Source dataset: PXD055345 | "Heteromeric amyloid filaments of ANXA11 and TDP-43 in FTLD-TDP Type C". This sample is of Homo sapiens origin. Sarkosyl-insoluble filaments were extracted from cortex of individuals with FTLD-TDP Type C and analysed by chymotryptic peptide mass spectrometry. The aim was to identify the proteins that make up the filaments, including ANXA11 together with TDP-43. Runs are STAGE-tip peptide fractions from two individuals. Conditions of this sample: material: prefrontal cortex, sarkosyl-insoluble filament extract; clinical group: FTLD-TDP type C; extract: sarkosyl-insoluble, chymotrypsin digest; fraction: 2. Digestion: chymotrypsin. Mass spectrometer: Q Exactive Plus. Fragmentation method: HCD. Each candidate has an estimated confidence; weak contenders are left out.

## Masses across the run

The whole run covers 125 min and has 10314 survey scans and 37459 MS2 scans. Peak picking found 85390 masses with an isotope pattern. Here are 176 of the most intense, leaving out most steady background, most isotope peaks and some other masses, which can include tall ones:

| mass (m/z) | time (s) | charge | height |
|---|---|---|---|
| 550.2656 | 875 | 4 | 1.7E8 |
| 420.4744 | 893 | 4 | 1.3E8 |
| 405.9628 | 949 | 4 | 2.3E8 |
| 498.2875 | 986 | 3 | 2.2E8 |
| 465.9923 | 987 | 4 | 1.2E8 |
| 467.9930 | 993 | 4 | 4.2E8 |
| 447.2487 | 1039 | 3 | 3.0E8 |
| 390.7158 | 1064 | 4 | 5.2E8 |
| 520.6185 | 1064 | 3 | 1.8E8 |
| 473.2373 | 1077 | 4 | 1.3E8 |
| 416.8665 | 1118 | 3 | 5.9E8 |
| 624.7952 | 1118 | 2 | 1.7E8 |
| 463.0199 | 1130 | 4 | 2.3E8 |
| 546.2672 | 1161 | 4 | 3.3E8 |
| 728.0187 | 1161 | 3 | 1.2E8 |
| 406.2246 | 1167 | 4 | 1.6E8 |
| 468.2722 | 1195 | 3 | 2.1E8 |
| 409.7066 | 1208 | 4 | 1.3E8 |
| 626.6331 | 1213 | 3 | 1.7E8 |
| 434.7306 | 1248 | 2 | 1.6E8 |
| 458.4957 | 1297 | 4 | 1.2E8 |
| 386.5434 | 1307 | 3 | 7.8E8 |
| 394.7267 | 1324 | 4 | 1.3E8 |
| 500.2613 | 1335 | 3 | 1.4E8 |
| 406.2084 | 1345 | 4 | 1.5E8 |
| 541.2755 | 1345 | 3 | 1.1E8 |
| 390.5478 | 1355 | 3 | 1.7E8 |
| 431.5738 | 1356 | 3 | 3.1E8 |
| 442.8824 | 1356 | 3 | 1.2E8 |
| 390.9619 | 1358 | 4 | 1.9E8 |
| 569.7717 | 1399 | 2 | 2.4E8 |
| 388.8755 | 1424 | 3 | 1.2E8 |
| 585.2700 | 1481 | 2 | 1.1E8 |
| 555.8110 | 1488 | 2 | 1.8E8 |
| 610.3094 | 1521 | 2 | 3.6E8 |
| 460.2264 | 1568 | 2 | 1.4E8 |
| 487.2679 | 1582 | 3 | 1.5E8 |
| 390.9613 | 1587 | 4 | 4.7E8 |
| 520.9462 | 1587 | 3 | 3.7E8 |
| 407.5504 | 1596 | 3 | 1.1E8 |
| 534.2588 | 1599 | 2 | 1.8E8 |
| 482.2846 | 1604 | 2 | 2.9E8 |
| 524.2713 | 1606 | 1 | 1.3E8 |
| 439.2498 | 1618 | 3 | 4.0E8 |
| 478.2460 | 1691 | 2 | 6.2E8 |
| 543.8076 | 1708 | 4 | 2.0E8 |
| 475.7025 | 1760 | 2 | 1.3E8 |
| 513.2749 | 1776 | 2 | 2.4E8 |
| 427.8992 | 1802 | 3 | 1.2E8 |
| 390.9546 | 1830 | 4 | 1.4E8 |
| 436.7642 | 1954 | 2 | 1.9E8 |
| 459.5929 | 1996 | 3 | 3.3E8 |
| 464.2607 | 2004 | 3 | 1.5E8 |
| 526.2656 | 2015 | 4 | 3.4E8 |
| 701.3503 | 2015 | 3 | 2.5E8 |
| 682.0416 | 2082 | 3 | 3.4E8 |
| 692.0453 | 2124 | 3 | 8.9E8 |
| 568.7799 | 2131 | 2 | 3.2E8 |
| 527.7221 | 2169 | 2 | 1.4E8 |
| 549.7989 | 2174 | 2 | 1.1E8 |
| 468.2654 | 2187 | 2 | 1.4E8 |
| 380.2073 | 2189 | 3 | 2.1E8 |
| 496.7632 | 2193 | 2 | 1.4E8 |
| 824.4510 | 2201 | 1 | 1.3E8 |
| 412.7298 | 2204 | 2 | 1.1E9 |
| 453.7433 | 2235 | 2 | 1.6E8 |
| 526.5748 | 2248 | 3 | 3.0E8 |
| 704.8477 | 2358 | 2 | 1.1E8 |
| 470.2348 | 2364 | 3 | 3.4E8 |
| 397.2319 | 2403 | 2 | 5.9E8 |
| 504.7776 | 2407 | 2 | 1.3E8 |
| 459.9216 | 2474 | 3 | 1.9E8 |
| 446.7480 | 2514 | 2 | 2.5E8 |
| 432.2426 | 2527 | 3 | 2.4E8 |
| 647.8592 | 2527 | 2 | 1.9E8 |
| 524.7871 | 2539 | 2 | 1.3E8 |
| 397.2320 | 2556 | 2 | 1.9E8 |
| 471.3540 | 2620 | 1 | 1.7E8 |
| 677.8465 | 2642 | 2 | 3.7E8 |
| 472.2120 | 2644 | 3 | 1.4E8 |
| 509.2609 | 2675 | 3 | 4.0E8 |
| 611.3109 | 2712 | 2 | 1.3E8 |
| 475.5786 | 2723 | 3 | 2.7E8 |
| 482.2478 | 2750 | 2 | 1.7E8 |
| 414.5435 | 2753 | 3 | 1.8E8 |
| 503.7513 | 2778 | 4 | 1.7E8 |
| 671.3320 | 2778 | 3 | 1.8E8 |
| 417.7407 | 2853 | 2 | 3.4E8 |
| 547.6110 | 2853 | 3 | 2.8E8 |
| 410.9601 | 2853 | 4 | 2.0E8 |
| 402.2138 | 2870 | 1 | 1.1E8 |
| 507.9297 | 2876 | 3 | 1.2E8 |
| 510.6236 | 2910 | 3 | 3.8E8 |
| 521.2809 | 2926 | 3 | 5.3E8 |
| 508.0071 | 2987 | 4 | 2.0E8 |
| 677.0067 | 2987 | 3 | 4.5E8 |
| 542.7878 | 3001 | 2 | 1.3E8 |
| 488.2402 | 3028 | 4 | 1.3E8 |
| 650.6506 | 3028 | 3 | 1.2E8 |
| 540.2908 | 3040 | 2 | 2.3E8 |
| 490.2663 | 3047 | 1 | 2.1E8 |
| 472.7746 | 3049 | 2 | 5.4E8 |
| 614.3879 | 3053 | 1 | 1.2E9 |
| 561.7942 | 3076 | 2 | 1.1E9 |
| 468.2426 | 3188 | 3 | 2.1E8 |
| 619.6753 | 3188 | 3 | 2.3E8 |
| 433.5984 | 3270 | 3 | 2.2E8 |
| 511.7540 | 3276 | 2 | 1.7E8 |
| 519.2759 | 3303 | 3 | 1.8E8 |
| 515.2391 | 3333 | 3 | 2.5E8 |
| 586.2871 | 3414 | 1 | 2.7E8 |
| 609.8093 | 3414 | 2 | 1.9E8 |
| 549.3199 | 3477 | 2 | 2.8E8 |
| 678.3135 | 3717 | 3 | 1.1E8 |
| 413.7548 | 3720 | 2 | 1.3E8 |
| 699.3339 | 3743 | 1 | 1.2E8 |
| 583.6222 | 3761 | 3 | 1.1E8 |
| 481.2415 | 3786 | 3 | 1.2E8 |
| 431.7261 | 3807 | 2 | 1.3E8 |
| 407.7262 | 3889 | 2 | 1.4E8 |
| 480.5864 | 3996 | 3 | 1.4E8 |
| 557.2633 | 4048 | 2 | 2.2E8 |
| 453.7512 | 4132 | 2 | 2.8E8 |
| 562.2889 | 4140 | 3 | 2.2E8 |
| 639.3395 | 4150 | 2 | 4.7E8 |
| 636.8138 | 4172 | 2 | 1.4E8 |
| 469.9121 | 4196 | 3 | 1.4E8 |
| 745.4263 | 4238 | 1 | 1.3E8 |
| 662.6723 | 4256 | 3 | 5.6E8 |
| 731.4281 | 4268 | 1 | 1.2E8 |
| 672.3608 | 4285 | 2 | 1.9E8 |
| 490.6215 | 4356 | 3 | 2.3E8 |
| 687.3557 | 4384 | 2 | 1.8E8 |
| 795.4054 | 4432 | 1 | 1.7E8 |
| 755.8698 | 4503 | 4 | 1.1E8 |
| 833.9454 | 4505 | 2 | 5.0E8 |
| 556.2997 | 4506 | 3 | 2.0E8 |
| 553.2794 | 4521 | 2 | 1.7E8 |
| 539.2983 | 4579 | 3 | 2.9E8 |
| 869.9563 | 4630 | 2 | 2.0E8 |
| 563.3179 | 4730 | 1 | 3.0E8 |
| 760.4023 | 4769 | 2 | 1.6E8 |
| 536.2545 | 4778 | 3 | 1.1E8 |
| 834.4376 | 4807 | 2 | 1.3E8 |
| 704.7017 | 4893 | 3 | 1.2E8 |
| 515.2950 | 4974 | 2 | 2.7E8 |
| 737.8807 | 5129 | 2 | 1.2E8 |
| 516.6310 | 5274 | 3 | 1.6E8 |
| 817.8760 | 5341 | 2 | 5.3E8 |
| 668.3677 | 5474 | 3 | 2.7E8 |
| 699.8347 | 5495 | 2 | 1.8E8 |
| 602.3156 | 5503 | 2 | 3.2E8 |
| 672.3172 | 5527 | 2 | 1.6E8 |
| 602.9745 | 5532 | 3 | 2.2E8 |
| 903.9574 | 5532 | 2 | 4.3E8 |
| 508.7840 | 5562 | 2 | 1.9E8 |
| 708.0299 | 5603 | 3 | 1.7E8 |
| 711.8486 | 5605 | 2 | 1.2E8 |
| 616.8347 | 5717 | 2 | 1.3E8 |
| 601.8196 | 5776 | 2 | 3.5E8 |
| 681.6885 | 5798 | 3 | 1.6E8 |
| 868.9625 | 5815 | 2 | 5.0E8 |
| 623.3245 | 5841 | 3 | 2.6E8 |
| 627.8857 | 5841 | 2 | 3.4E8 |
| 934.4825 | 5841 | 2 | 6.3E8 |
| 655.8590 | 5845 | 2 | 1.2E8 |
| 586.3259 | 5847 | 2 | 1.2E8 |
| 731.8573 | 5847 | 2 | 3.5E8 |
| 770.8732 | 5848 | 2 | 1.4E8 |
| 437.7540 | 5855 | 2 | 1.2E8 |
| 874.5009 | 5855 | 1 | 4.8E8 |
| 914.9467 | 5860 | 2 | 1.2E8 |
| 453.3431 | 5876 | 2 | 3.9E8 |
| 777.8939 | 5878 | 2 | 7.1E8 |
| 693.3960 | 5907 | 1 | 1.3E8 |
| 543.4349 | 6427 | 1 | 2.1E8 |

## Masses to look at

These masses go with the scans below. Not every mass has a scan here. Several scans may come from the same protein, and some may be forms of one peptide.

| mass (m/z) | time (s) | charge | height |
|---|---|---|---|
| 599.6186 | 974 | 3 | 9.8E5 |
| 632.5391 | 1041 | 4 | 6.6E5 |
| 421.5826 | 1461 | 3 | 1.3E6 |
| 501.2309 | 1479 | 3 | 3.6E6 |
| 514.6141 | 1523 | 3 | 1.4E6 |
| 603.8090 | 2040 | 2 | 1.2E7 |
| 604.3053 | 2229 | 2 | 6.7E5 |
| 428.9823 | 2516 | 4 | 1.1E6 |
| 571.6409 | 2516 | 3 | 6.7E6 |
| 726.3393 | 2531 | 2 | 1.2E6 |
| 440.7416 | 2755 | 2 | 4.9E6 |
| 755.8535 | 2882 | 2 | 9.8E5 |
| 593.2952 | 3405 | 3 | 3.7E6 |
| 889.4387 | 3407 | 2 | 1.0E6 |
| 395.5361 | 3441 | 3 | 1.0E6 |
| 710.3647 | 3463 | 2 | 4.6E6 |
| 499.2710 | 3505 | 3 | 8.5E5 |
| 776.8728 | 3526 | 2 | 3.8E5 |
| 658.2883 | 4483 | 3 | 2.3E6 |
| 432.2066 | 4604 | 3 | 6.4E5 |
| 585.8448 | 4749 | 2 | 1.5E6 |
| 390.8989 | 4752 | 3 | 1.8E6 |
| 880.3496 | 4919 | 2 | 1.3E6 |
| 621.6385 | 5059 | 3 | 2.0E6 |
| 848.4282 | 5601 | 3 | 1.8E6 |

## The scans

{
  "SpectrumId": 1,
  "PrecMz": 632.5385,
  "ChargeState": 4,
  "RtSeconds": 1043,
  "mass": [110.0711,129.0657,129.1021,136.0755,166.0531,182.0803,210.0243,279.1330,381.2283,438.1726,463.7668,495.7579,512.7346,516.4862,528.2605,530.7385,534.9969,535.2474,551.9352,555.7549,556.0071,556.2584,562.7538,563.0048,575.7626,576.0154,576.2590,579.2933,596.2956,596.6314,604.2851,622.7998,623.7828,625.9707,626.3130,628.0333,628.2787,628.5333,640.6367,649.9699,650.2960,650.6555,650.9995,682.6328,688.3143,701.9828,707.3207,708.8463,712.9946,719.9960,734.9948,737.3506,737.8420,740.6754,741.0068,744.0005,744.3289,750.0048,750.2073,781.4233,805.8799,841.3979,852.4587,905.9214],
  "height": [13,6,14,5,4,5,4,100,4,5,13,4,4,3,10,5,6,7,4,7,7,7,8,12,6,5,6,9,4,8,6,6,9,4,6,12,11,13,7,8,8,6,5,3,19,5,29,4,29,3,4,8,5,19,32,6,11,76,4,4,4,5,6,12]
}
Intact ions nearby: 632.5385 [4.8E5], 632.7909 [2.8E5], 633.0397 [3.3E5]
Peak assignments:
  110.07 immonium H
  136.08 immonium Y
  182.08 y1
  279.13 y2
  438.17 internal HDGQ
  604.29 b16(3+)
  622.80 b10-H2O(2+)
  628.03 precursor-NH3(4+)
  628.28 precursor-NH3(4+) iso1
  628.53 precursor-NH3(4+) iso2
  649.97 b17(3+)
  688.31 b18(3+)
  707.32 b19(3+)
  708.85 b12(2+)
  737.35 b13(2+)
  750.00 b20(3+)
  805.88 b14(2+)
  841.40 b15(2+)
  905.92 b16(2+)
Candidate peptides:
  RC[+57.0215]ERC[+57.0215]GKTLTPGGHAEHDGQPY at M+1	0.90
From: Cysteine-rich protein 2 (CRIP2, P52943)

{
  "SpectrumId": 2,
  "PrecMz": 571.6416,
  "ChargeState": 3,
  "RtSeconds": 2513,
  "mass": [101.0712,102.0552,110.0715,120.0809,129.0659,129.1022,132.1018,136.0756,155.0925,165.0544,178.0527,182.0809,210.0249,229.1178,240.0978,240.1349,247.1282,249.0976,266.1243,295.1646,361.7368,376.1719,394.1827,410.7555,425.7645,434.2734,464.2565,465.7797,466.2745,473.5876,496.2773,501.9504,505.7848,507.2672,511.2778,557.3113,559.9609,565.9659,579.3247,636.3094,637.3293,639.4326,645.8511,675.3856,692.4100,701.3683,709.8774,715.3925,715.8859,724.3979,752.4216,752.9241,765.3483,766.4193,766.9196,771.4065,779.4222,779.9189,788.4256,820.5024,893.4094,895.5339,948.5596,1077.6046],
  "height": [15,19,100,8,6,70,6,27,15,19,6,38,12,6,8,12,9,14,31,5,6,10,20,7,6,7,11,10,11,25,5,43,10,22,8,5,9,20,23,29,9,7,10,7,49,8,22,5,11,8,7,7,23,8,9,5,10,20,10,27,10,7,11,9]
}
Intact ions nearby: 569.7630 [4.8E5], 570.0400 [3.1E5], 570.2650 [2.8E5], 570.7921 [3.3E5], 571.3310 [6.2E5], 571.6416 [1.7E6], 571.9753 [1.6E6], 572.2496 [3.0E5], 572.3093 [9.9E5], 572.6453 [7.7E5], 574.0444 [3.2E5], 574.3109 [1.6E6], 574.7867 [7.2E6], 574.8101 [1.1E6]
Peak assignments:
  101.07 immonium Q
  102.06 immonium E
  110.07 immonium H
  136.08 immonium Y
  182.08 y1
  249.10 b2-NH3
  266.12 b2
  295.16 y2
  376.17 b3-H2O
  394.18 b3
  410.76 y6(2+)
  466.27 y7-NH3(2+)
  507.27 b4
  565.97 precursor-NH3(3+)
  579.32 y4
  636.31 b5
  637.33 b10-NH3(2+)
  645.85 b10(2+)
  675.39 y5-NH3
  692.41 y5
  701.37 b11-NH3(2+)
  709.88 b11(2+)
  715.39 y11-H2O(2+)
  715.89 y11-NH3(2+)
  724.40 y11(2+)
  765.35 b6
  766.42 b12(2+)
  766.92 b12(2+) iso1
  779.42 y12-H2O(2+)
  779.92 y12-NH3(2+)
  788.43 y12(2+)
  820.50 y6
  893.41 b7
  948.56 y7
  1077.60 y8
Candidate peptides:
  HQQLEEQKIRQIY	0.99
From: Protein piccolo (PCLO, Q9Y6V0)

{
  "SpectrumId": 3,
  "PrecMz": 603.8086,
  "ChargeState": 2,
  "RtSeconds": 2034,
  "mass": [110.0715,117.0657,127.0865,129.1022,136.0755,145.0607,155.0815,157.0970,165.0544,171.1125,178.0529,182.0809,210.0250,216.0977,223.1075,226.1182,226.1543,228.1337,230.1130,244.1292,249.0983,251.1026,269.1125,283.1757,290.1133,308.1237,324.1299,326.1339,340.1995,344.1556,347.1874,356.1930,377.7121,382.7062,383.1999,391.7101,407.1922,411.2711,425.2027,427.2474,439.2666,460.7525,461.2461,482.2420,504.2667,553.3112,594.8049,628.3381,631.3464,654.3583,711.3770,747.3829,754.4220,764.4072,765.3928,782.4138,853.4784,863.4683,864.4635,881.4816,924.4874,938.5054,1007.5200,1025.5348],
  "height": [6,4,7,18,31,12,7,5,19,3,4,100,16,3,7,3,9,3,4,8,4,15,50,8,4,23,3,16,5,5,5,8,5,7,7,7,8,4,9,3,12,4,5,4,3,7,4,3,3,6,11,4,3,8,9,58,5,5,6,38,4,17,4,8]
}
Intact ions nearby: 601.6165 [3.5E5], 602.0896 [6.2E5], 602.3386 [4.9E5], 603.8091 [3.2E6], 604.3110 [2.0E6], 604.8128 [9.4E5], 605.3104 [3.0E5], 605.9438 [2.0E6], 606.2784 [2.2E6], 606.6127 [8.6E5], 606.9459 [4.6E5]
Peak assignments:
  117.07 internal GS-CO
  127.09 a2
  129.10 internal GV-CO
  136.08 immonium Y
  145.06 internal GS
  155.08 b2
  157.10 internal GV
  171.11 internal AV
  182.08 y1
  216.10 internal NT
  226.12 internal VGS-H2O
  226.15 internal PK
  228.13 internal GAV
  230.11 internal TGA
  244.13 internal VGS
  251.10 y2-H2O
  269.11 y2
  283.18 b3
  308.12 y3-H2O
  326.13 y3
  340.20 b4
  344.16 internal NTGA
  347.19 b8-H2O(2+)
  356.19 b8(2+)
  382.71 b9-H2O(2+)
  383.20 b9-NH3(2+)
  391.71 b9(2+)
  407.19 y4-H2O
  411.27 a5
  425.20 y4
  439.27 b5
  460.75 b11-H2O(2+)
  461.25 b11-NH3(2+)
  504.27 b12-H2O(2+)
  553.31 b6
  594.80 precursor-H2O(2+)
  654.36 b7
  711.38 b8
  754.42 a9
  764.41 b9-H2O
  765.39 b9-NH3
  782.41 b9
  863.47 b10-H2O
  864.46 b10-NH3
  881.48 b10
  938.51 b11
  1007.52 b12-H2O
  1025.53 b12
Candidate peptides:
  GPKGVNTGAVGSY	0.99
From: Cysteine-rich protein 2 (CRIP2, P52943)

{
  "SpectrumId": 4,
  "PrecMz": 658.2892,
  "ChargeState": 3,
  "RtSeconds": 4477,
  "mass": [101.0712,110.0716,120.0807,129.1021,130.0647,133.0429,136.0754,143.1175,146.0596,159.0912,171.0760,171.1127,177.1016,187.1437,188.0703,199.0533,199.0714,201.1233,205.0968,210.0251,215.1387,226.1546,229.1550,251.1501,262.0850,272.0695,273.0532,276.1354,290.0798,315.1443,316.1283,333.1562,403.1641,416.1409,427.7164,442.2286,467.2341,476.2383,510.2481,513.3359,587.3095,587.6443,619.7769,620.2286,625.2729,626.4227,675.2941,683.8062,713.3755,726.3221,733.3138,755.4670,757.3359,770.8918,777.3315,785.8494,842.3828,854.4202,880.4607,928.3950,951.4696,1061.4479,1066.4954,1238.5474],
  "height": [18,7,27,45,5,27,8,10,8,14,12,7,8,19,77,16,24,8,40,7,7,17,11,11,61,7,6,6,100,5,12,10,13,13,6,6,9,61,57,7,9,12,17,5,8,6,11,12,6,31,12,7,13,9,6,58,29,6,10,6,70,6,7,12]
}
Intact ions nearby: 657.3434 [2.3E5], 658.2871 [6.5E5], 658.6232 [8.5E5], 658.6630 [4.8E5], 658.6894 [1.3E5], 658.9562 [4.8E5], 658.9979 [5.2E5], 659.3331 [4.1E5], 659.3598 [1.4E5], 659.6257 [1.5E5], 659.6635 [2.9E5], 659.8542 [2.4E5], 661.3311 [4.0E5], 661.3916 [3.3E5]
Peak assignments:
  101.07 immonium Q
  120.08 immonium F
  133.04 a1
  143.12 internal IG-CO
  171.11 internal IG
  177.10 internal GF-CO
  205.10 internal GF
  226.15 internal PK
  262.09 a2
  272.07 b2-H2O
  276.14 internal FQ
  290.08 b2
  333.16 internal GFQ
  403.16 b3
  416.14 internal QGDD
  427.72 y7(2+)
  442.23 internal DPKT
  467.23 y8-H2O(2+)
  476.24 y8(2+)
  510.25 y4
  619.78 y11(2+)
  625.27 y5
  675.29 y12-NH3(2+)
  683.81 y12(2+)
  726.32 y6
  757.34 y13(2+)
  777.33 y14-NH3(2+)
  785.85 y14(2+)
  842.38 y15(2+)
  854.42 y7
  951.47 y8
  1066.50 y9
  1238.55 y11
Candidate peptides:
  C[+57.0215]EIGFQGDDPKTDFRGM	0.99
From: ELMO domain-containing protein 1 (ELMOD1, Q8N336)

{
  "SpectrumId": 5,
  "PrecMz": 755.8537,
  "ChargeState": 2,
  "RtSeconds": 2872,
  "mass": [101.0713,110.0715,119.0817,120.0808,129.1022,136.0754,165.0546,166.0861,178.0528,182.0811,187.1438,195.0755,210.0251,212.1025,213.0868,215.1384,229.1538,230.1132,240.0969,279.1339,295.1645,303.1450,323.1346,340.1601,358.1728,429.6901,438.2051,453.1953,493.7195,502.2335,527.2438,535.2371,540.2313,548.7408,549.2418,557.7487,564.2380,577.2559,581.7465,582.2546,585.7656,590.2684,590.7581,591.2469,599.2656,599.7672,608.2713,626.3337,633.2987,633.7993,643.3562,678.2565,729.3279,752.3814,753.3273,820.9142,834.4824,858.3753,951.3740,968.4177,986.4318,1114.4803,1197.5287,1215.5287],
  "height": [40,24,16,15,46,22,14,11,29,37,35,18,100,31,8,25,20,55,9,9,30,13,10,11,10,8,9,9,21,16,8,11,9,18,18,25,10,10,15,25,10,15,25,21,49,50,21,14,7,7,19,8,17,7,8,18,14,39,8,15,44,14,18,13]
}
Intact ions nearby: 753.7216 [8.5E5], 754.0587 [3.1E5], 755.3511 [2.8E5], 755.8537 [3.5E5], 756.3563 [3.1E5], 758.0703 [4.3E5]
Peak assignments:
  101.07 immonium Q
  110.07 immonium H
  120.08 immonium F
  136.08 immonium Y
  182.08 y1
  187.14 internal TL-CO
  212.10 b2-H2O
  213.09 b2-NH3
  215.14 internal TL
  230.11 b2
  295.16 y2
  340.16 b3-H2O
  358.17 b3
  429.69 b7(2+)
  493.72 b8(2+)
  548.74 b9-H2O(2+)
  549.24 b9-H2O(2+) iso1
  557.75 b9(2+)
  599.27 b10-H2O(2+)
  599.77 b10-H2O(2+) iso1
  608.27 b10(2+)
  729.33 b6
  858.38 b7
  968.42 b8-H2O
  986.43 b8
  1114.48 b9
  1197.53 b10-H2O
  1215.53 b10
Candidate peptides:
  TQQSHFEQQTLY at M+1	0.99
From: Protein piccolo (PCLO, Q9Y6V0)

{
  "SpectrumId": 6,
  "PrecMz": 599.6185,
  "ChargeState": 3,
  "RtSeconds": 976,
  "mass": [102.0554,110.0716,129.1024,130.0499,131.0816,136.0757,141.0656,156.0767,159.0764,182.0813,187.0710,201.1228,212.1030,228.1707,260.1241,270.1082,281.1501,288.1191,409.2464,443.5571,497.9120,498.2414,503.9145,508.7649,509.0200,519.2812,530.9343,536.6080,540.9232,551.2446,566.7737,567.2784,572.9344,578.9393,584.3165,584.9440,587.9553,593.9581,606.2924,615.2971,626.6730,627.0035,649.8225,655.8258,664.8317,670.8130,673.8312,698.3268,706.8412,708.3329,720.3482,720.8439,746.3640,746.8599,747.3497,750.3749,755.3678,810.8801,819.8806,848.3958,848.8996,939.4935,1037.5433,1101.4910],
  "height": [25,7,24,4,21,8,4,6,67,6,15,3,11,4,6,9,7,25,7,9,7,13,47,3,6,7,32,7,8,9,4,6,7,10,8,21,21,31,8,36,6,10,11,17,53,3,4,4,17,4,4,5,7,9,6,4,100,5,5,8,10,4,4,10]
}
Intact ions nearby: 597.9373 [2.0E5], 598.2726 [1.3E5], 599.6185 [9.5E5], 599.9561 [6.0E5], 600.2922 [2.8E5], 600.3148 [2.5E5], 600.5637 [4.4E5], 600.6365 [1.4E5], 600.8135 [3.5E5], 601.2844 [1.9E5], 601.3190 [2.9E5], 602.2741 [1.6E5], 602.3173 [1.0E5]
Peak assignments:
  102.06 immonium E
  131.08 a2
  136.08 immonium Y
  141.07 b2-H2O
  159.08 b2
  182.08 y1
  260.12 a3
  270.11 b3-H2O
  281.15 y2
  288.12 b3
  409.25 y3
  503.91 y12(3+)
  519.28 y8(2+)
  649.82 y10(2+)
  698.33 y11-NH3(2+)
  706.84 y11(2+)
  746.36 y12-H2O(2+)
  746.86 y12-NH3(2+)
  755.37 y12(2+)
  810.88 y13-H2O(2+)
  819.88 y13(2+)
  848.40 y14(2+)
  848.90 y14(2+) iso1
  1037.54 y8
Candidate peptides:
  TGEPNTC[+57.0215]PRC[+57.0215]SKKVY	0.99
From: Cysteine-rich protein 2 (CRIP2, P52943)

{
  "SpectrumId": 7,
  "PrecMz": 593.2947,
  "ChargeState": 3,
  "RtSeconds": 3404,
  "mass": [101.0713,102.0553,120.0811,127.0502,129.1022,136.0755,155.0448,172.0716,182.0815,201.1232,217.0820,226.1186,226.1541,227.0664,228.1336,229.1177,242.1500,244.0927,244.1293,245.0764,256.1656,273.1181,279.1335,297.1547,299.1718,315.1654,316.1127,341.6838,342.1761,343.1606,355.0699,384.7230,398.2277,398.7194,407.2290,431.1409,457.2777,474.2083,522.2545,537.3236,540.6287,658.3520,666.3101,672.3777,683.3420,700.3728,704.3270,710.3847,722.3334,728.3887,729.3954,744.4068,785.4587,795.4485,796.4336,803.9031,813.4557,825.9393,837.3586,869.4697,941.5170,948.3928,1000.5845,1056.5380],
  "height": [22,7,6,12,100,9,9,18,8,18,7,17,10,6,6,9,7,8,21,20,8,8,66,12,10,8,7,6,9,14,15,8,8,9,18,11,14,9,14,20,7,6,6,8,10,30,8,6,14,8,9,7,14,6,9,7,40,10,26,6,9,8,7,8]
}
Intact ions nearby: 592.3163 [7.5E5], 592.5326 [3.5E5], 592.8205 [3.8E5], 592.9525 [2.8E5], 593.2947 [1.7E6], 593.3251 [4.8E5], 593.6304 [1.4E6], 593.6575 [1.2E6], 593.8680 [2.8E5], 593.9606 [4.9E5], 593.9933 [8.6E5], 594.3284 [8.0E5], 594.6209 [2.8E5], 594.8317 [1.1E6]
Peak assignments:
  101.07 immonium Q
  102.06 immonium E
  136.08 immonium Y
  155.04 b2-NH3
  172.07 b2
  182.08 y1
  217.08 internal DE-CO
  226.15 internal KP
  227.07 internal DE-H2O
  242.15 internal LQ
  244.09 internal QD
  244.13 internal DK
  245.08 internal DE
  273.12 b3
  279.13 y2
  297.15 y5(2+)
  315.17 internal ADK
  316.11 internal DEA
  341.68 b7-H2O(2+)
  342.18 b7-NH3(2+)
  398.23 b8-H2O(2+)
  398.72 b8-NH3(2+)
  407.23 y3
  431.14 internal DEAD
  474.21 y8-H2O(2+)
  522.25 y4
  672.38 a7
  683.34 b7-NH3
  700.37 b7
  704.33 y6-H2O
  722.33 y6
  785.46 a8
  795.45 b8-H2O
  796.43 b8-NH3
  803.90 y14(2+)
  813.46 b8
  837.36 y7
  941.52 b9
  948.39 y8-NH3
  1056.54 b10
Candidate peptides:
  GNTIRSALQDEADKPY	0.99
From: Protein piccolo (PCLO, Q9Y6V0)

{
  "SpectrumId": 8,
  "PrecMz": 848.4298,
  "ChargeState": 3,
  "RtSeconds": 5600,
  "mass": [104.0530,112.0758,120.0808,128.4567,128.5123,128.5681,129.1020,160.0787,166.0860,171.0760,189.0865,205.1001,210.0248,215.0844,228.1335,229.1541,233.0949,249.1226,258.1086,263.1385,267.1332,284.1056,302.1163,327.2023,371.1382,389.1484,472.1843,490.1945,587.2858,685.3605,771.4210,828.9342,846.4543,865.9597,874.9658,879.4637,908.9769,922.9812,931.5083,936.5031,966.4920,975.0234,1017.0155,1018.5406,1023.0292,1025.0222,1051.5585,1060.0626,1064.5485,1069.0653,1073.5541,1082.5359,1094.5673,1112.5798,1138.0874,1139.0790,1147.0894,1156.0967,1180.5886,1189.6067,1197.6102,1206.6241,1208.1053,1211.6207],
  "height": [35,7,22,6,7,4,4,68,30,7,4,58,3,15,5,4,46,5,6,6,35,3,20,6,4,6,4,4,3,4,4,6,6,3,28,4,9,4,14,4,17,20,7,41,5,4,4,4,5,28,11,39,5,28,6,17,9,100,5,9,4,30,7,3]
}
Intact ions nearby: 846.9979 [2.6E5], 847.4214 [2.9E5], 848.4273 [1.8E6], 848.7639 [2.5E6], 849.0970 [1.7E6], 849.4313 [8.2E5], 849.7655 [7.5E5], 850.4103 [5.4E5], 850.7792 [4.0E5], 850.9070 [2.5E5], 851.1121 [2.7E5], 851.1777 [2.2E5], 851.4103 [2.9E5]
Peak assignments:
  104.05 immonium M
  120.08 immonium F
  166.09 y1
  171.08 internal TS-H2O
  189.09 internal TS
  205.10 a2
  215.08 b2-H2O
  228.13 internal IGG
  233.09 b2
  249.12 y2-H2O
  267.13 y2
  302.12 b3-H2O
  389.15 b4-H2O
  490.19 b5-H2O
  846.45 y15(2+)
  865.96 y16-H2O(2+)
  874.97 y16(2+)
  931.51 y17(2+)
  975.02 y18(2+)
  1018.54 y19(2+)
  1025.02 b20(2+)
  1060.06 y20-H2O(2+)
  1069.07 y20(2+)
  1082.54 b21(2+)
  1112.58 y21(2+)
  1139.08 b22(2+)
  1147.09 y22-H2O(2+)
  1156.10 y22(2+)
  1180.59 b23-H2O(2+)
  1189.61 b23(2+)
  1197.61 y23-H2O(2+)
  1206.62 y23(2+)
Candidate peptides:
  MTSSTSSIGGISSRARLLQDDITF	0.99
From: Protein piccolo (PCLO, Q9Y6V0)

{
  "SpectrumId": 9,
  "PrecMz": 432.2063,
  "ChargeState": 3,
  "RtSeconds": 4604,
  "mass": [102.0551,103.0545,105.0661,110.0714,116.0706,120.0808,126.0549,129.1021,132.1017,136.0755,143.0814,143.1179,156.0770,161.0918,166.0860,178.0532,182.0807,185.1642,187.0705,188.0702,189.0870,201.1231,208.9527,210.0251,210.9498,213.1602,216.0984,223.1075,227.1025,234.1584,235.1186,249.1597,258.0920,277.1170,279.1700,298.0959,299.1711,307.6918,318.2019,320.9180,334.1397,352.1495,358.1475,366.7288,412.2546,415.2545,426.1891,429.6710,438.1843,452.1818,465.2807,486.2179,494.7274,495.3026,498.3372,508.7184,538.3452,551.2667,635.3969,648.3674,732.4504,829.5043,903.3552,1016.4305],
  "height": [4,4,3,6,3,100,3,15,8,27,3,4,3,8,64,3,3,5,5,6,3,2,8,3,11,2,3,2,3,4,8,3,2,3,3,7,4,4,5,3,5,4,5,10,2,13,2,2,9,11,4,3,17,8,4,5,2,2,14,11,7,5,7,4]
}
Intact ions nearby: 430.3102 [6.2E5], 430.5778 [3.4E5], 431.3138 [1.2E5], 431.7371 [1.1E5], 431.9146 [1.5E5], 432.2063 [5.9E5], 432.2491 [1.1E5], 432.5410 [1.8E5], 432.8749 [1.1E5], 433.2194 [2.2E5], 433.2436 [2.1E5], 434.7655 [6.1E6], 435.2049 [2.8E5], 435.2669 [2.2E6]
Peak assignments:
  110.07 immonium H
  120.08 immonium F
  136.08 immonium Y
  166.09 y1
  258.09 internal PC[+57.0215]
  279.17 y2
  298.10 b2
  426.19 b3
  452.18 b7(2+)
  508.72 b8(2+)
  903.36 b7
  1016.43 b8
Candidate peptides:
  C[+57.0215]HKPC[+57.0215]YGILF	0.99
From: Cysteine-rich protein 2 (CRIP2, P52943)

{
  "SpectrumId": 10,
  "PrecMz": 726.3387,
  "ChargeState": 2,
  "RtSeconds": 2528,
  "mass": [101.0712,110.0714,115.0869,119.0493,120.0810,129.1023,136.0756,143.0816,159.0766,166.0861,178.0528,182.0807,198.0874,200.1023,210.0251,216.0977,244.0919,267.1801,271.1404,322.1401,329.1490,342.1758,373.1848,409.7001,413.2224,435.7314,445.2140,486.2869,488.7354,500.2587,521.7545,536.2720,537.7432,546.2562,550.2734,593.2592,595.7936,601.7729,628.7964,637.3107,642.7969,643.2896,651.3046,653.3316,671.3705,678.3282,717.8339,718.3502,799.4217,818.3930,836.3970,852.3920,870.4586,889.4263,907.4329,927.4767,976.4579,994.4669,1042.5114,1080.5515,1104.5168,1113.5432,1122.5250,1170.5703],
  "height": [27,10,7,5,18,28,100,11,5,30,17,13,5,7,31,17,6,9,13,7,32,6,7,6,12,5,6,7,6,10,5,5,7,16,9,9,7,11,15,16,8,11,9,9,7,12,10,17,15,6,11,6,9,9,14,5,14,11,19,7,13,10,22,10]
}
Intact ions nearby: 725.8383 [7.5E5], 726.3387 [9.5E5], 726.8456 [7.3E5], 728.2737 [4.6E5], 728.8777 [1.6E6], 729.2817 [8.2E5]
Peak assignments:
  101.07 immonium Q
  110.07 immonium H
  115.09 a2
  120.08 immonium F
  136.08 immonium Y
  143.08 b2
  159.08 internal GT
  166.09 y1
  198.09 internal SQ-H2O
  200.10 internal AQ
  216.10 internal SQ
  271.14 b3
  329.15 y2
  342.18 b4
  409.70 b9-H2O(2+)
  445.21 b10-H2O(2+)
  488.74 b11-H2O(2+)
  546.26 y10-H2O(2+)
  550.27 b6
  643.29 b13(2+)
  678.33 b7
  818.39 b9-H2O
  836.40 b9
  889.43 b10-H2O
  907.43 b10
  976.46 b11-H2O
  994.47 b11
  1104.52 b12-H2O
  1122.53 b12
Candidate peptides:
  AAQAAHQGTASQYF at M+1	0.99
From: Copine-1 (CPNE1, Q99829)

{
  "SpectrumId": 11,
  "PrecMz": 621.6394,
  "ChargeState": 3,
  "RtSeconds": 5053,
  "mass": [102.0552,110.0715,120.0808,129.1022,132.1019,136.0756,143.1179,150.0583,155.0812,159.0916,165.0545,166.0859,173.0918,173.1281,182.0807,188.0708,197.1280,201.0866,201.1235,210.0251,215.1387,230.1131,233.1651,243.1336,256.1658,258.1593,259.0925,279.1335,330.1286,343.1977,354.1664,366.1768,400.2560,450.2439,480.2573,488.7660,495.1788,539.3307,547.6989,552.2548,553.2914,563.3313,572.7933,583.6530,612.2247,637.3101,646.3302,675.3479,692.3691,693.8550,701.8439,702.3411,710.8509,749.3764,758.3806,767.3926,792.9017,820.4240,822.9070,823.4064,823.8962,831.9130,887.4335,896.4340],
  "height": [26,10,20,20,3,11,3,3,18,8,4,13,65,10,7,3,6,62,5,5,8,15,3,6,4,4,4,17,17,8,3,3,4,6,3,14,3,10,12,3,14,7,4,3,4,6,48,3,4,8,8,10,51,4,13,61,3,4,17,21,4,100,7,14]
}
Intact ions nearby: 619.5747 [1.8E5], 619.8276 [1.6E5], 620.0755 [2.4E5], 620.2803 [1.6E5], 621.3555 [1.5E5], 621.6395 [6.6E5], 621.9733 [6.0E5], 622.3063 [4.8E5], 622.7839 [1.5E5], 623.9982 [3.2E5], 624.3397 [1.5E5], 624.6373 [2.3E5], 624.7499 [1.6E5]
Peak assignments:
  102.06 immonium E
  120.08 immonium F
  159.09 immonium W
  166.09 y1
  173.09 a2
  201.09 b2
  215.14 internal EL-CO
  243.13 internal EL
  259.09 internal EE
  330.13 b3
  450.24 y3
  480.26 y7-NH3(2+)
  488.77 y7(2+)
  553.29 y8(2+)
  563.33 y4
  646.33 y9(2+)
  675.35 y5-NH3
  692.37 y5
  701.84 y10-H2O(2+)
  702.34 y10-NH3(2+)
  710.85 y10(2+)
  758.38 y11-H2O(2+)
  767.39 y11(2+)
  820.42 y6
  822.91 y12-H2O(2+)
  823.41 y12-NH3(2+)
  831.91 y12(2+)
  887.43 y13-H2O(2+)
  896.43 y13(2+)
Candidate peptides:
  AEELEWERQEIQRF	0.99
From: Protein piccolo (PCLO, Q9Y6V0)

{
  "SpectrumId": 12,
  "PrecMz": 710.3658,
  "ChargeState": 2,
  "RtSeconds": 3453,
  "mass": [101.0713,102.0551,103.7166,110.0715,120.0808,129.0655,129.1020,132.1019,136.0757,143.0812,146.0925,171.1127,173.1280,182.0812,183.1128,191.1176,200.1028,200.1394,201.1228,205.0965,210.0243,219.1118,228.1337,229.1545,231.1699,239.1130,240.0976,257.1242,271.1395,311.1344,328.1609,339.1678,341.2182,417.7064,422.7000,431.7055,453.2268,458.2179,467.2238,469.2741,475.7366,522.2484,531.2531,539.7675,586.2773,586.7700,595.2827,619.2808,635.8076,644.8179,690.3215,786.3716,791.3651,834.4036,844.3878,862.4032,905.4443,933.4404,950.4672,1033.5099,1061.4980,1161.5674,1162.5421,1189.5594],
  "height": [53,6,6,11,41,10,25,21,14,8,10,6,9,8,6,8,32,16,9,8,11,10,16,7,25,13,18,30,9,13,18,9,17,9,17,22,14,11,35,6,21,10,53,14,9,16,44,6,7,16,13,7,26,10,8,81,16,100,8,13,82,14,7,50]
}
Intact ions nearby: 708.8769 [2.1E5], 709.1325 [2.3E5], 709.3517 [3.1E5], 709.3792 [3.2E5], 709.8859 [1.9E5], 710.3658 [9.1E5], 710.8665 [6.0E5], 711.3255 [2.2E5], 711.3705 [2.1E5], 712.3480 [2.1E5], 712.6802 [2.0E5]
Peak assignments:
  101.07 immonium Q
  102.06 immonium E
  120.08 immonium F
  132.10 y1
  143.08 internal AA
  191.12 a2
  200.10 internal AQ
  200.14 internal QV-CO
  219.11 b2
  228.13 internal QV
  231.17 y2
  257.12 internal QQ
  271.14 internal AAQ
  328.16 internal AQQ
  341.22 y3-H2O
  422.70 b8-H2O(2+)
  431.71 b8(2+)
  458.22 b9-H2O(2+)
  467.22 b9(2+)
  469.27 y4-H2O
  522.25 b10-H2O(2+)
  531.25 b10(2+)
  586.28 b11-H2O(2+)
  586.77 b11-NH3(2+)
  595.28 b11(2+)
  619.28 b5
  635.81 b12-H2O(2+)
  644.82 b12(2+)
  690.32 b6
  791.37 b7
  834.40 a8
  844.39 b8-H2O
  862.40 b8
  905.44 a9
  933.44 b9
  1033.51 a10
  1061.50 b10
  1161.57 a11
  1189.56 b11
Candidate peptides:
  FAERDATAAQQVL	0.99
From: ELMO domain-containing protein 1 (ELMOD1, Q8N336)

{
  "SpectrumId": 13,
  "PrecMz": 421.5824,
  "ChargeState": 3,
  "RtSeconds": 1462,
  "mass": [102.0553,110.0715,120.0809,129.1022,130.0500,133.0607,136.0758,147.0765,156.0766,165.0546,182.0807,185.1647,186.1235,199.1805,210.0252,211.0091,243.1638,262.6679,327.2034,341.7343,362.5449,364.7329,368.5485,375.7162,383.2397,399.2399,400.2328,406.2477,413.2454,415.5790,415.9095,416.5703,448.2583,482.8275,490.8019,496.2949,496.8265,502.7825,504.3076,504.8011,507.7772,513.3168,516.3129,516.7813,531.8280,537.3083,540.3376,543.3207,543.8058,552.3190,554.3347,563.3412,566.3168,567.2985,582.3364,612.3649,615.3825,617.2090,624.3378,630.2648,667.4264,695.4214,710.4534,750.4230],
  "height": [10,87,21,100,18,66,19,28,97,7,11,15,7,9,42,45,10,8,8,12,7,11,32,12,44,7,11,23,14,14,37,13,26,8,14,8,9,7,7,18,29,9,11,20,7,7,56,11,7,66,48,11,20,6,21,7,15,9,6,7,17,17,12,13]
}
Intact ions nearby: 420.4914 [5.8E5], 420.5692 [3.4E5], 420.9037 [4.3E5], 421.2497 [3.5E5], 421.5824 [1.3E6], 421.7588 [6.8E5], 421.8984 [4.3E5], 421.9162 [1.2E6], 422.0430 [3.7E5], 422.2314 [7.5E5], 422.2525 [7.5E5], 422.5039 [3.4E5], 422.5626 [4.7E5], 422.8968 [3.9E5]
Peak assignments:
  102.06 immonium E
  110.07 immonium H
  156.08 y1
  262.67 y4(2+)
  375.72 y6(2+)
  383.24 y9(3+)
  400.23 b3
  415.58 precursor-H2O(3+)
  415.91 precursor-NH3(3+)
  448.26 b7(2+)
  504.80 b8(2+)
  513.32 b4
  554.33 b9(2+)
  750.42 y6
Candidate peptides:
  DRKLPERLVH	0.99
From: Protein piccolo (PCLO, Q9Y6V0)

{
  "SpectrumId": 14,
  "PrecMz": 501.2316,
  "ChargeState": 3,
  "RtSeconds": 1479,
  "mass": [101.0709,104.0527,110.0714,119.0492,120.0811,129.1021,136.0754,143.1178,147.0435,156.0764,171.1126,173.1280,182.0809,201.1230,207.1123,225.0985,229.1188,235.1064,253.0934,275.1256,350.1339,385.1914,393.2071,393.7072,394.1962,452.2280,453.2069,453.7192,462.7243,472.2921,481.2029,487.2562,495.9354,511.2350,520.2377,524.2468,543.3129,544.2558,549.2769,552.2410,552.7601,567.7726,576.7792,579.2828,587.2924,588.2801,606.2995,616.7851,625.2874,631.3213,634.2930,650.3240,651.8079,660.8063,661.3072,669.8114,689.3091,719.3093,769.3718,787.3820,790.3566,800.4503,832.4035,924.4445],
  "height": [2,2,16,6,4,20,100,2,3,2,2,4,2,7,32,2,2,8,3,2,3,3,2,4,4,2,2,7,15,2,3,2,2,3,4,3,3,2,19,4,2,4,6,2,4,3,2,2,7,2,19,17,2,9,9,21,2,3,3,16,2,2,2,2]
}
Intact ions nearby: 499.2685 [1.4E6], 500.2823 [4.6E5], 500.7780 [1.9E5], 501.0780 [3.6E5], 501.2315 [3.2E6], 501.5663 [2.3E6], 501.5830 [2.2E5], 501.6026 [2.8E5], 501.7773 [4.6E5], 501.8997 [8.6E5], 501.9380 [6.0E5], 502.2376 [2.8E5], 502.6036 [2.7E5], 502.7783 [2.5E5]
Peak assignments:
  110.07 immonium H
  136.08 immonium Y
  182.08 y1
  201.12 internal DI-CO
  207.11 a2
  225.10 internal DH-CO
  229.12 internal DI
  235.11 b2
  253.09 internal DH
  275.13 internal HH
  350.13 b3
  385.19 y6-H2O(2+)
  394.20 y6(2+)
  452.23 y3
  453.72 y7-H2O(2+)
  462.72 y7(2+)
  481.20 internal DIDH
  511.24 y8-H2O(2+)
  520.24 y8(2+)
  549.28 y4
  567.77 y9-H2O(2+)
  576.78 y9(2+)
  625.29 y10-H2O(2+)
  634.29 y10(2+)
  650.32 y5
  660.81 b11(2+)
  661.31 b11(2+) iso1
  669.81 y11(2+)
  769.37 y6-H2O
  787.38 y6
  924.44 y7
Candidate peptides:
  YADIDHHTPRNY	0.99
From: Protein piccolo (PCLO, Q9Y6V0)

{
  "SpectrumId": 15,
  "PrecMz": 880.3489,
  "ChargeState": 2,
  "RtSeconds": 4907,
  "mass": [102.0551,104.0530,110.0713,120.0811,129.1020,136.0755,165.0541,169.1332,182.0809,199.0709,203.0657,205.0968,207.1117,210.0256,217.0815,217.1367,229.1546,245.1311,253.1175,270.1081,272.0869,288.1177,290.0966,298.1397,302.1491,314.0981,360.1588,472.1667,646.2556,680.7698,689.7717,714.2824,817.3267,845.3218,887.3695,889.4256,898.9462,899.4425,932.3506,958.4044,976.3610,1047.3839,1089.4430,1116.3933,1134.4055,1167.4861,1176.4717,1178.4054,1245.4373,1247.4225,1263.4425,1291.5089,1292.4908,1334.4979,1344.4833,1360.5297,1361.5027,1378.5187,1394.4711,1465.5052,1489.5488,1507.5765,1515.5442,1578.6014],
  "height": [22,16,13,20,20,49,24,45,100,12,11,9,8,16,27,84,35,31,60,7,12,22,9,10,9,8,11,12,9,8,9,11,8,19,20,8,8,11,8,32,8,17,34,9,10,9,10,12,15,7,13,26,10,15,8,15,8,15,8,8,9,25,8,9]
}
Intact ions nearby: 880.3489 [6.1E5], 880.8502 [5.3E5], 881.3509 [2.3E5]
Peak assignments:
  102.06 immonium E
  104.05 immonium M
  110.07 immonium H
  120.08 immonium F
  136.08 immonium Y
  182.08 y1
  199.07 internal SE-H2O
  203.07 internal SD
  217.08 internal SE
  217.14 a2
  245.13 b2
  253.12 y2
  270.11 internal SEA-H2O
  272.09 internal SDS-H2O
  288.12 internal SEA
  290.10 internal SDS
  360.16 b3
  646.26 b11(2+)
  680.77 b12-H2O(2+)
  689.77 b12(2+)
  887.37 b7
  958.40 b8
  1089.44 b9
  1176.47 b10
  1291.51 b11
  1360.53 b12-H2O
  1361.50 b12-NH3
  1378.52 b12
  1489.55 b13-H2O
  1507.58 b13
  1515.54 y13
  1578.60 b14
Candidate peptides:
  IMDDFQHAMSDSEAY	0.99
From: Protein piccolo (PCLO, Q9Y6V0)

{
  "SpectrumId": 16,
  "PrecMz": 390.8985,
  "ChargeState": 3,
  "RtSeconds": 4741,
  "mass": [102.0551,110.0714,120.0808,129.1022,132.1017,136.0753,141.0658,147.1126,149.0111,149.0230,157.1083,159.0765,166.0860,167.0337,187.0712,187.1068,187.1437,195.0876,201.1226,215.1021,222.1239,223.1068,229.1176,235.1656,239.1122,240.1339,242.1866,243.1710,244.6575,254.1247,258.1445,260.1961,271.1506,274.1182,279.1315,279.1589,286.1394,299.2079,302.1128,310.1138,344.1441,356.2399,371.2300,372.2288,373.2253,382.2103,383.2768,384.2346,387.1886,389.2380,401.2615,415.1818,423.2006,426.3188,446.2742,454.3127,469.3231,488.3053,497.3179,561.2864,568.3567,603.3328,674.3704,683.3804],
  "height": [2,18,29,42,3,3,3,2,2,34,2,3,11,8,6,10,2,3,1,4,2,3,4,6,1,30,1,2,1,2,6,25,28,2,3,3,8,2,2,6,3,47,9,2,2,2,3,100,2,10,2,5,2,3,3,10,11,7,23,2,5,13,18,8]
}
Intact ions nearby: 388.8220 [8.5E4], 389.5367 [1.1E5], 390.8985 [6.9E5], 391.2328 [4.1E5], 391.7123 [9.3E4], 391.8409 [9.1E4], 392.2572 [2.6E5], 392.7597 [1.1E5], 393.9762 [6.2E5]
Peak assignments:
  102.06 immonium E
  132.10 y1
  159.08 internal AD-CO
  187.07 internal AD
  187.11 internal DV-CO
  201.12 internal VE-CO
  215.10 internal DV
  229.12 internal VE
  240.13 internal EK-H2O
  242.19 y2-H2O
  243.17 y2-NH3
  244.66 y4(2+)
  254.12 b2-NH3
  258.14 internal EK
  260.20 y2
  271.15 b2
  286.14 internal ADV
  344.14 internal DVE
  356.24 a3
  371.23 y3-H2O
  384.23 b3
  389.24 y3
  415.18 internal ADVE
  469.32 a4
  488.31 y4
  497.32 b4
  568.36 b5
  603.33 y5
  674.37 y6
  683.38 b6
Candidate peptides:
  RNLIADVEKL	0.99
From: ELMO domain-containing protein 1 (ELMOD1, Q8N336)

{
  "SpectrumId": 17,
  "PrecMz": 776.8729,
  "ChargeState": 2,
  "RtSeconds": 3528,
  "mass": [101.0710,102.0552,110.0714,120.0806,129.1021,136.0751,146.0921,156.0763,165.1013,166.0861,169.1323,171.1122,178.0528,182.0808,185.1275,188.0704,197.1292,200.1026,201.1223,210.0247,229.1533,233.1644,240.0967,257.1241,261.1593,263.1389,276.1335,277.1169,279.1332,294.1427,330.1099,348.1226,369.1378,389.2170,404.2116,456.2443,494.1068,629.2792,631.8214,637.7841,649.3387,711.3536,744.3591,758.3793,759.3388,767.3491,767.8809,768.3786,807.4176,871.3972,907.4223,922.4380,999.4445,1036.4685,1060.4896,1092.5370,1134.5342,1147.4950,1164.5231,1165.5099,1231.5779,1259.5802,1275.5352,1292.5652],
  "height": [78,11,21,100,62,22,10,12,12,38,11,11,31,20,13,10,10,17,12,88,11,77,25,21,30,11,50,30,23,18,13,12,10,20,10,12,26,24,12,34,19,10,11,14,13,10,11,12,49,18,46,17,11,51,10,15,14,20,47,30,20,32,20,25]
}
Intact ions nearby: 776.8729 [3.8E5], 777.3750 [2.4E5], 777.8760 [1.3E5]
Peak assignments:
  101.07 immonium Q
  102.06 immonium E
  120.08 immonium F
  166.09 y1
  233.16 a2
  261.16 b2
  276.13 y2-H2O
  277.12 y2-NH3
  294.14 y2
  389.22 b3
  637.78 y10-H2O(2+)
  649.34 y5
  907.42 y7
  1036.47 y8
  1060.49 b8
  1147.50 y9-NH3
  1164.52 y9
  1259.58 b10
  1275.54 y10-NH3
  1292.57 y10
Candidate peptides:
  LFQQEEERQAQF	0.99
From: Protein piccolo (PCLO, Q9Y6V0)

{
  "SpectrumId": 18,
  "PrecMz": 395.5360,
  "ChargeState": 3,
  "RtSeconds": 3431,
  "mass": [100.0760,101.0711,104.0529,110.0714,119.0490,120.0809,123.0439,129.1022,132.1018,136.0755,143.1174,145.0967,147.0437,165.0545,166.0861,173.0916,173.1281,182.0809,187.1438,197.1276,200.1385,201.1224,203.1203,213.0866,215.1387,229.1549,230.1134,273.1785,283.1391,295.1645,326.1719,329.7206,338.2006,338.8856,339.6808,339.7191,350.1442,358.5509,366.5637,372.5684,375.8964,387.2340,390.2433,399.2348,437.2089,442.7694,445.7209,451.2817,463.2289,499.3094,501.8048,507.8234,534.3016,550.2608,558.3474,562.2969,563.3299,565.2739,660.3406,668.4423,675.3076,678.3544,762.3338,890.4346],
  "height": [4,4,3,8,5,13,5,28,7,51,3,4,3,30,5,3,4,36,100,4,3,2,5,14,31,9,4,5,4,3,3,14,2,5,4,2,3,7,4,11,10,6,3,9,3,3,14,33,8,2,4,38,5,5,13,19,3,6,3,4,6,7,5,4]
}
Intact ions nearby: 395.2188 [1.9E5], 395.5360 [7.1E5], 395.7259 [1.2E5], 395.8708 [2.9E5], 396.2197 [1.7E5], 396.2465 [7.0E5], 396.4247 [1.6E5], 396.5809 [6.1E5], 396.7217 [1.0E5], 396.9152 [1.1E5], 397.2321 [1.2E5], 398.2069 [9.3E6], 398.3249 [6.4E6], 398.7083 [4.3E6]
Peak assignments:
  110.07 immonium H
  136.08 immonium Y
  182.08 y1
  283.14 b5(2+)
  295.16 y2
  326.17 internal LPD
  339.68 b6(2+)
  350.14 internal PDH
  437.21 b8-NH3(2+)
  445.72 b8(2+)
  463.23 internal PDHL
  565.27 b5
  660.34 b6-H2O
  675.31 internal PDHLPD
  678.35 b6
  890.43 b8
Candidate peptides:
  KSPDHLPDLY	0.90
From: Protein piccolo (PCLO, Q9Y6V0)

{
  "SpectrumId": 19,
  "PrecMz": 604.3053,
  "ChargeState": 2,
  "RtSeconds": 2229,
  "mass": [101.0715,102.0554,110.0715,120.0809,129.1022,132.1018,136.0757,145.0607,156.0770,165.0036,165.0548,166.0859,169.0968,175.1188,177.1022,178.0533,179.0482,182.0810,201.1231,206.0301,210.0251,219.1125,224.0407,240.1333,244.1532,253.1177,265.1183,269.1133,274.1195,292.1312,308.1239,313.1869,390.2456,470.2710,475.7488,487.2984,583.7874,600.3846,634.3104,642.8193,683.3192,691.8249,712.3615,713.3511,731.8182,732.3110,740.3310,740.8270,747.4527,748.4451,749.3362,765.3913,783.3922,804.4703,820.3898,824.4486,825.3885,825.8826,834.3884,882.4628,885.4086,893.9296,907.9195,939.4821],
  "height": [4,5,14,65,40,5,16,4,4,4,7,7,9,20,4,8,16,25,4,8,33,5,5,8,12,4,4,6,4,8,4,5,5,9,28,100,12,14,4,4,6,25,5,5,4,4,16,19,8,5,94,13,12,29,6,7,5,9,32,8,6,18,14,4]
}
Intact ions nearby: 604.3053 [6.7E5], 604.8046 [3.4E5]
Against scan 3, the neutral mass is about 0.99 Da heavier. Shared peaks include scan 3's y1 and y2. Moved by the same mass: scan 3's b8 to 712.36, b9 to 783.39, b10 to 882.46, b11 to 939.48.
Peak assignments:
  136.08 immonium Y
  182.08 y1
  269.11 y2
  308.12 y3-H2O
  712.36 b8
  765.39 b9-H2O
  783.39 b9
  882.46 b10
  939.48 b11
Candidate peptides:
  GPKGVN[+0.9840]TGAVGSY	0.60
  other	0.40
From: Cysteine-rich protein 2 (CRIP2, P52943), if the peptide is right

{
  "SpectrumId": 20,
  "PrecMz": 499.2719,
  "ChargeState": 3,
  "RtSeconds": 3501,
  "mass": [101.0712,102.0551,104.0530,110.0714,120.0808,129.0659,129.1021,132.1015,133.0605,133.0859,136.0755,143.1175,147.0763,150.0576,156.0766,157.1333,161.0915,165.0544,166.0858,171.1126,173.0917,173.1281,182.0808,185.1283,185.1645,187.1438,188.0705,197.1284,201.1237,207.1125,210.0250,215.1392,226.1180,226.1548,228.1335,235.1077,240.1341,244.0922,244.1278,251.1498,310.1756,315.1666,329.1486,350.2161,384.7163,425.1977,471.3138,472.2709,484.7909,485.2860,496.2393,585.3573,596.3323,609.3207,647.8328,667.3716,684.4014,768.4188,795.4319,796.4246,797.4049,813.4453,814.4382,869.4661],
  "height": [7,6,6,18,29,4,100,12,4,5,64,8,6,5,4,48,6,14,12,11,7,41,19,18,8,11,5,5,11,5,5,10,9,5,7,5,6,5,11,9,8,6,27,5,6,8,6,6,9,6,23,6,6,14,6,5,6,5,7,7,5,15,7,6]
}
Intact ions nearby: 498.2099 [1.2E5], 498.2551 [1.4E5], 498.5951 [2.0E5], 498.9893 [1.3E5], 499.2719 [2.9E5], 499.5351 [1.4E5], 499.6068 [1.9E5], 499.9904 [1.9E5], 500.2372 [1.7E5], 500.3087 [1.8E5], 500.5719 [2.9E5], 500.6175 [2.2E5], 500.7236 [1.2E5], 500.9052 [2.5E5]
Peak assignments:
  102.06 immonium E
  136.08 immonium Y
  147.08 y2-NH3(2+)
  182.08 y1
  310.18 y2
  315.17 internal LNS
  384.72 b7-H2O(2+)
  425.20 y3
  472.27 b4
  496.24 y4
  585.36 b5
  609.32 y5
  768.42 b7-H2O
  797.40 y7
  869.47 b8-H2O
Candidate peptides:
  KTIELNSTIADKY	0.99
From: Protein piccolo (PCLO, Q9Y6V0)

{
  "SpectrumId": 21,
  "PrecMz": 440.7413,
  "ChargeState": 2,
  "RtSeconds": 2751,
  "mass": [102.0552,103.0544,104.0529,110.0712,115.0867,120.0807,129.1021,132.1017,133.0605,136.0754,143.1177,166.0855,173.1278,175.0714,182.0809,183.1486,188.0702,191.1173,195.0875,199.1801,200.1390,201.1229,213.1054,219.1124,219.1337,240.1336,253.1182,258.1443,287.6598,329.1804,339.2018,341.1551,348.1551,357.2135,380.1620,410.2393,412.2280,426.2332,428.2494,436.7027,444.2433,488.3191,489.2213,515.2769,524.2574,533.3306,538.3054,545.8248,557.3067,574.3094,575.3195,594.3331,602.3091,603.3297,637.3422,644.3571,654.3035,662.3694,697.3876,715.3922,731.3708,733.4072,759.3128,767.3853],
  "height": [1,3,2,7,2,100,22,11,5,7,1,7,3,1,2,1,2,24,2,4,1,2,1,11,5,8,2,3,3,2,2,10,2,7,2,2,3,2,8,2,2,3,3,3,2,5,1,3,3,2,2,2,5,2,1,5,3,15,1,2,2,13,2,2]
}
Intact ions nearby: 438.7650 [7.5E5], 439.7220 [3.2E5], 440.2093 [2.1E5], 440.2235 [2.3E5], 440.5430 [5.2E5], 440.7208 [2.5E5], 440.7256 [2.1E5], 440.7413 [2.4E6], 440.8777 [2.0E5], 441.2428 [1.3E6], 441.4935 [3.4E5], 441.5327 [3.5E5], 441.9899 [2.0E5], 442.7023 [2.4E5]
Peak assignments:
  102.06 immonium E
  120.08 immonium F
  132.10 y1
  175.07 internal SS
  191.12 a2
  201.12 y2-H2O
  219.11 b2
  219.13 y2
  240.13 internal EK-H2O
  258.14 internal EK
  329.18 internal AEK
  339.20 internal EKV-H2O
  348.16 b3
  357.21 internal EKV
  428.25 internal AEKV
  444.24 internal EKVS
  533.33 y5
  557.31 b5-H2O
  575.32 b5
  644.36 y6-H2O
  662.37 y6
  715.39 y7-H2O
  731.37 b7-H2O
  733.41 y7
Candidate peptides:
  FAEKVSSL	0.98
From: Cysteine-rich protein 2 (CRIP2, P52943) (or a close relative)

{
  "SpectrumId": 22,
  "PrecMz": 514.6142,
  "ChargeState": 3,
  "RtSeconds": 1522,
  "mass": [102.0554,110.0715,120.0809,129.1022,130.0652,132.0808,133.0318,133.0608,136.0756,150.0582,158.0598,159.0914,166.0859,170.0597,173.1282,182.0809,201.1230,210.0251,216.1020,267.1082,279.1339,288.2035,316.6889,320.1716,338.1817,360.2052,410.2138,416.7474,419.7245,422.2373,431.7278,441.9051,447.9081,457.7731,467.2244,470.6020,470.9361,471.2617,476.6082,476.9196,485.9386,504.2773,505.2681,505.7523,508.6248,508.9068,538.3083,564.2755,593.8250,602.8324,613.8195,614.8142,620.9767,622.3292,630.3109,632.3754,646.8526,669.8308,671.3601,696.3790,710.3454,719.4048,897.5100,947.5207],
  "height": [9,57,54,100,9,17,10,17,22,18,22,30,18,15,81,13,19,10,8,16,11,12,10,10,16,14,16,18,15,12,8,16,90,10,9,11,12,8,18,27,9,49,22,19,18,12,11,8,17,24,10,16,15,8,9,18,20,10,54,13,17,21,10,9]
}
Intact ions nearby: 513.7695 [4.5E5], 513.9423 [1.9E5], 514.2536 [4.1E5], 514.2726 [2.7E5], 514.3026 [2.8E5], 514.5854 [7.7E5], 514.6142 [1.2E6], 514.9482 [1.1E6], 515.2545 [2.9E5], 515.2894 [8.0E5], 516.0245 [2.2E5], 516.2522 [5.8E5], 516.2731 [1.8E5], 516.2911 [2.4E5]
Peak assignments:
  102.06 immonium E
  110.07 immonium H
  173.13 a2
  201.12 b2
  288.20 y2
  316.69 y5(2+)
  320.17 b3-H2O
  338.18 b3
  360.21 y6(2+)
  416.75 y7(2+)
  447.91 y11(3+)
  467.22 b4
  504.28 y4
  538.31 y9(2+)
  593.83 y10-H2O(2+)
  602.83 y10(2+)
  632.38 y5
  671.36 y11(2+)
  710.35 b6
  719.40 y6
  947.52 y8
Candidate peptides:
  SLHEKDLSKTDRL	0.99
From: Protein piccolo (PCLO, Q9Y6V0)

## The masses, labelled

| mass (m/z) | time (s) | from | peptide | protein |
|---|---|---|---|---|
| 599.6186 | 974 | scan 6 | TGEPNTC[+57.0215]PRC[+57.0215]SKKVY | CRIP2 |
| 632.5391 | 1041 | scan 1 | RC[+57.0215]ERC[+57.0215]GKTLTPGGHAEHDGQPY at M+1 | CRIP2 |
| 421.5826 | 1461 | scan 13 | DRKLPERLVH | PCLO |
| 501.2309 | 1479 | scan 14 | YADIDHHTPRNY | PCLO |
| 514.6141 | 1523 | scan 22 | SLHEKDLSKTDRL | PCLO |
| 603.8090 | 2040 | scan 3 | GPKGVNTGAVGSY | CRIP2 |
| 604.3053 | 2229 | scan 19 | GPKGVN[+0.9840]TGAVGSY (uncertain) | CRIP2, if the peptide is right |
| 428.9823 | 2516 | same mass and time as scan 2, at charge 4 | HQQLEEQKIRQIY | PCLO |
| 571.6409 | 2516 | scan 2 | HQQLEEQKIRQIY | PCLO |
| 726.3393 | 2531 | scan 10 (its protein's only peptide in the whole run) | AAQAAHQGTASQYF at M+1 | CPNE1 (rests on one peptide) |
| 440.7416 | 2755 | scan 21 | FAEKVSSL | CRIP2 (or a close relative) |
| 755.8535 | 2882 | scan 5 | TQQSHFEQQTLY at M+1 | PCLO |
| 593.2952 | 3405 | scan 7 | GNTIRSALQDEADKPY | PCLO |
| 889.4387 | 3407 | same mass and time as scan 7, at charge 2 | GNTIRSALQDEADKPY | PCLO |
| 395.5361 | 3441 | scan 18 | KSPDHLPDLY | PCLO |
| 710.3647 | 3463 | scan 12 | FAERDATAAQQVL | ELMOD1 |
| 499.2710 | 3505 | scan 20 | KTIELNSTIADKY | PCLO |
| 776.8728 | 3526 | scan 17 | LFQQEEERQAQF | PCLO |
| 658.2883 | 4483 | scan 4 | C[+57.0215]EIGFQGDDPKTDFRGM | ELMOD1 |
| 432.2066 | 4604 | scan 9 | C[+57.0215]HKPC[+57.0215]YGILF | CRIP2 |
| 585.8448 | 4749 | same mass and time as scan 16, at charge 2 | RNLIADVEKL | ELMOD1 |
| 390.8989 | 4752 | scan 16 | RNLIADVEKL | ELMOD1 |
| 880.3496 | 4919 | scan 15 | IMDDFQHAMSDSEAY | PCLO |
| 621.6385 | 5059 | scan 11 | AEELEWERQEIQRF | PCLO |
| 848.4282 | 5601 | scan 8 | MTSSTSSIGGISSRARLLQDDITF | PCLO |

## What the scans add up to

- Scans 1, 3, 6, 9 and 21: 5 peptides of Cysteine-rich protein 2 (CRIP2, P52943). These scans cover residues 14-21, 120-134 and 152-196 of its 208 residues. 1 of the peptides could also come from a close relative. Scan 19 may belong here too.
- Scans 2, 5, 7, 8, 11, 13, 14, 15, 17, 18, 20 and 22: 12 peptides of Protein piccolo (PCLO, Q9Y6V0). These scans cover residues 1668-1680, 3232-3245, 3268-3279, 3304-3316, 3904-3915, 4035-4046, 4067-4079, 4220-4243, 4268-4283, 4421-4435, 4460-4469 and 5041-5050 of its 5142 residues.
- Scans 4, 12 and 16: 3 peptides of ELMO domain-containing protein 1 (ELMOD1, Q8N336). These scans cover residues 113-122, 160-176 and 187-199 of its 334 residues.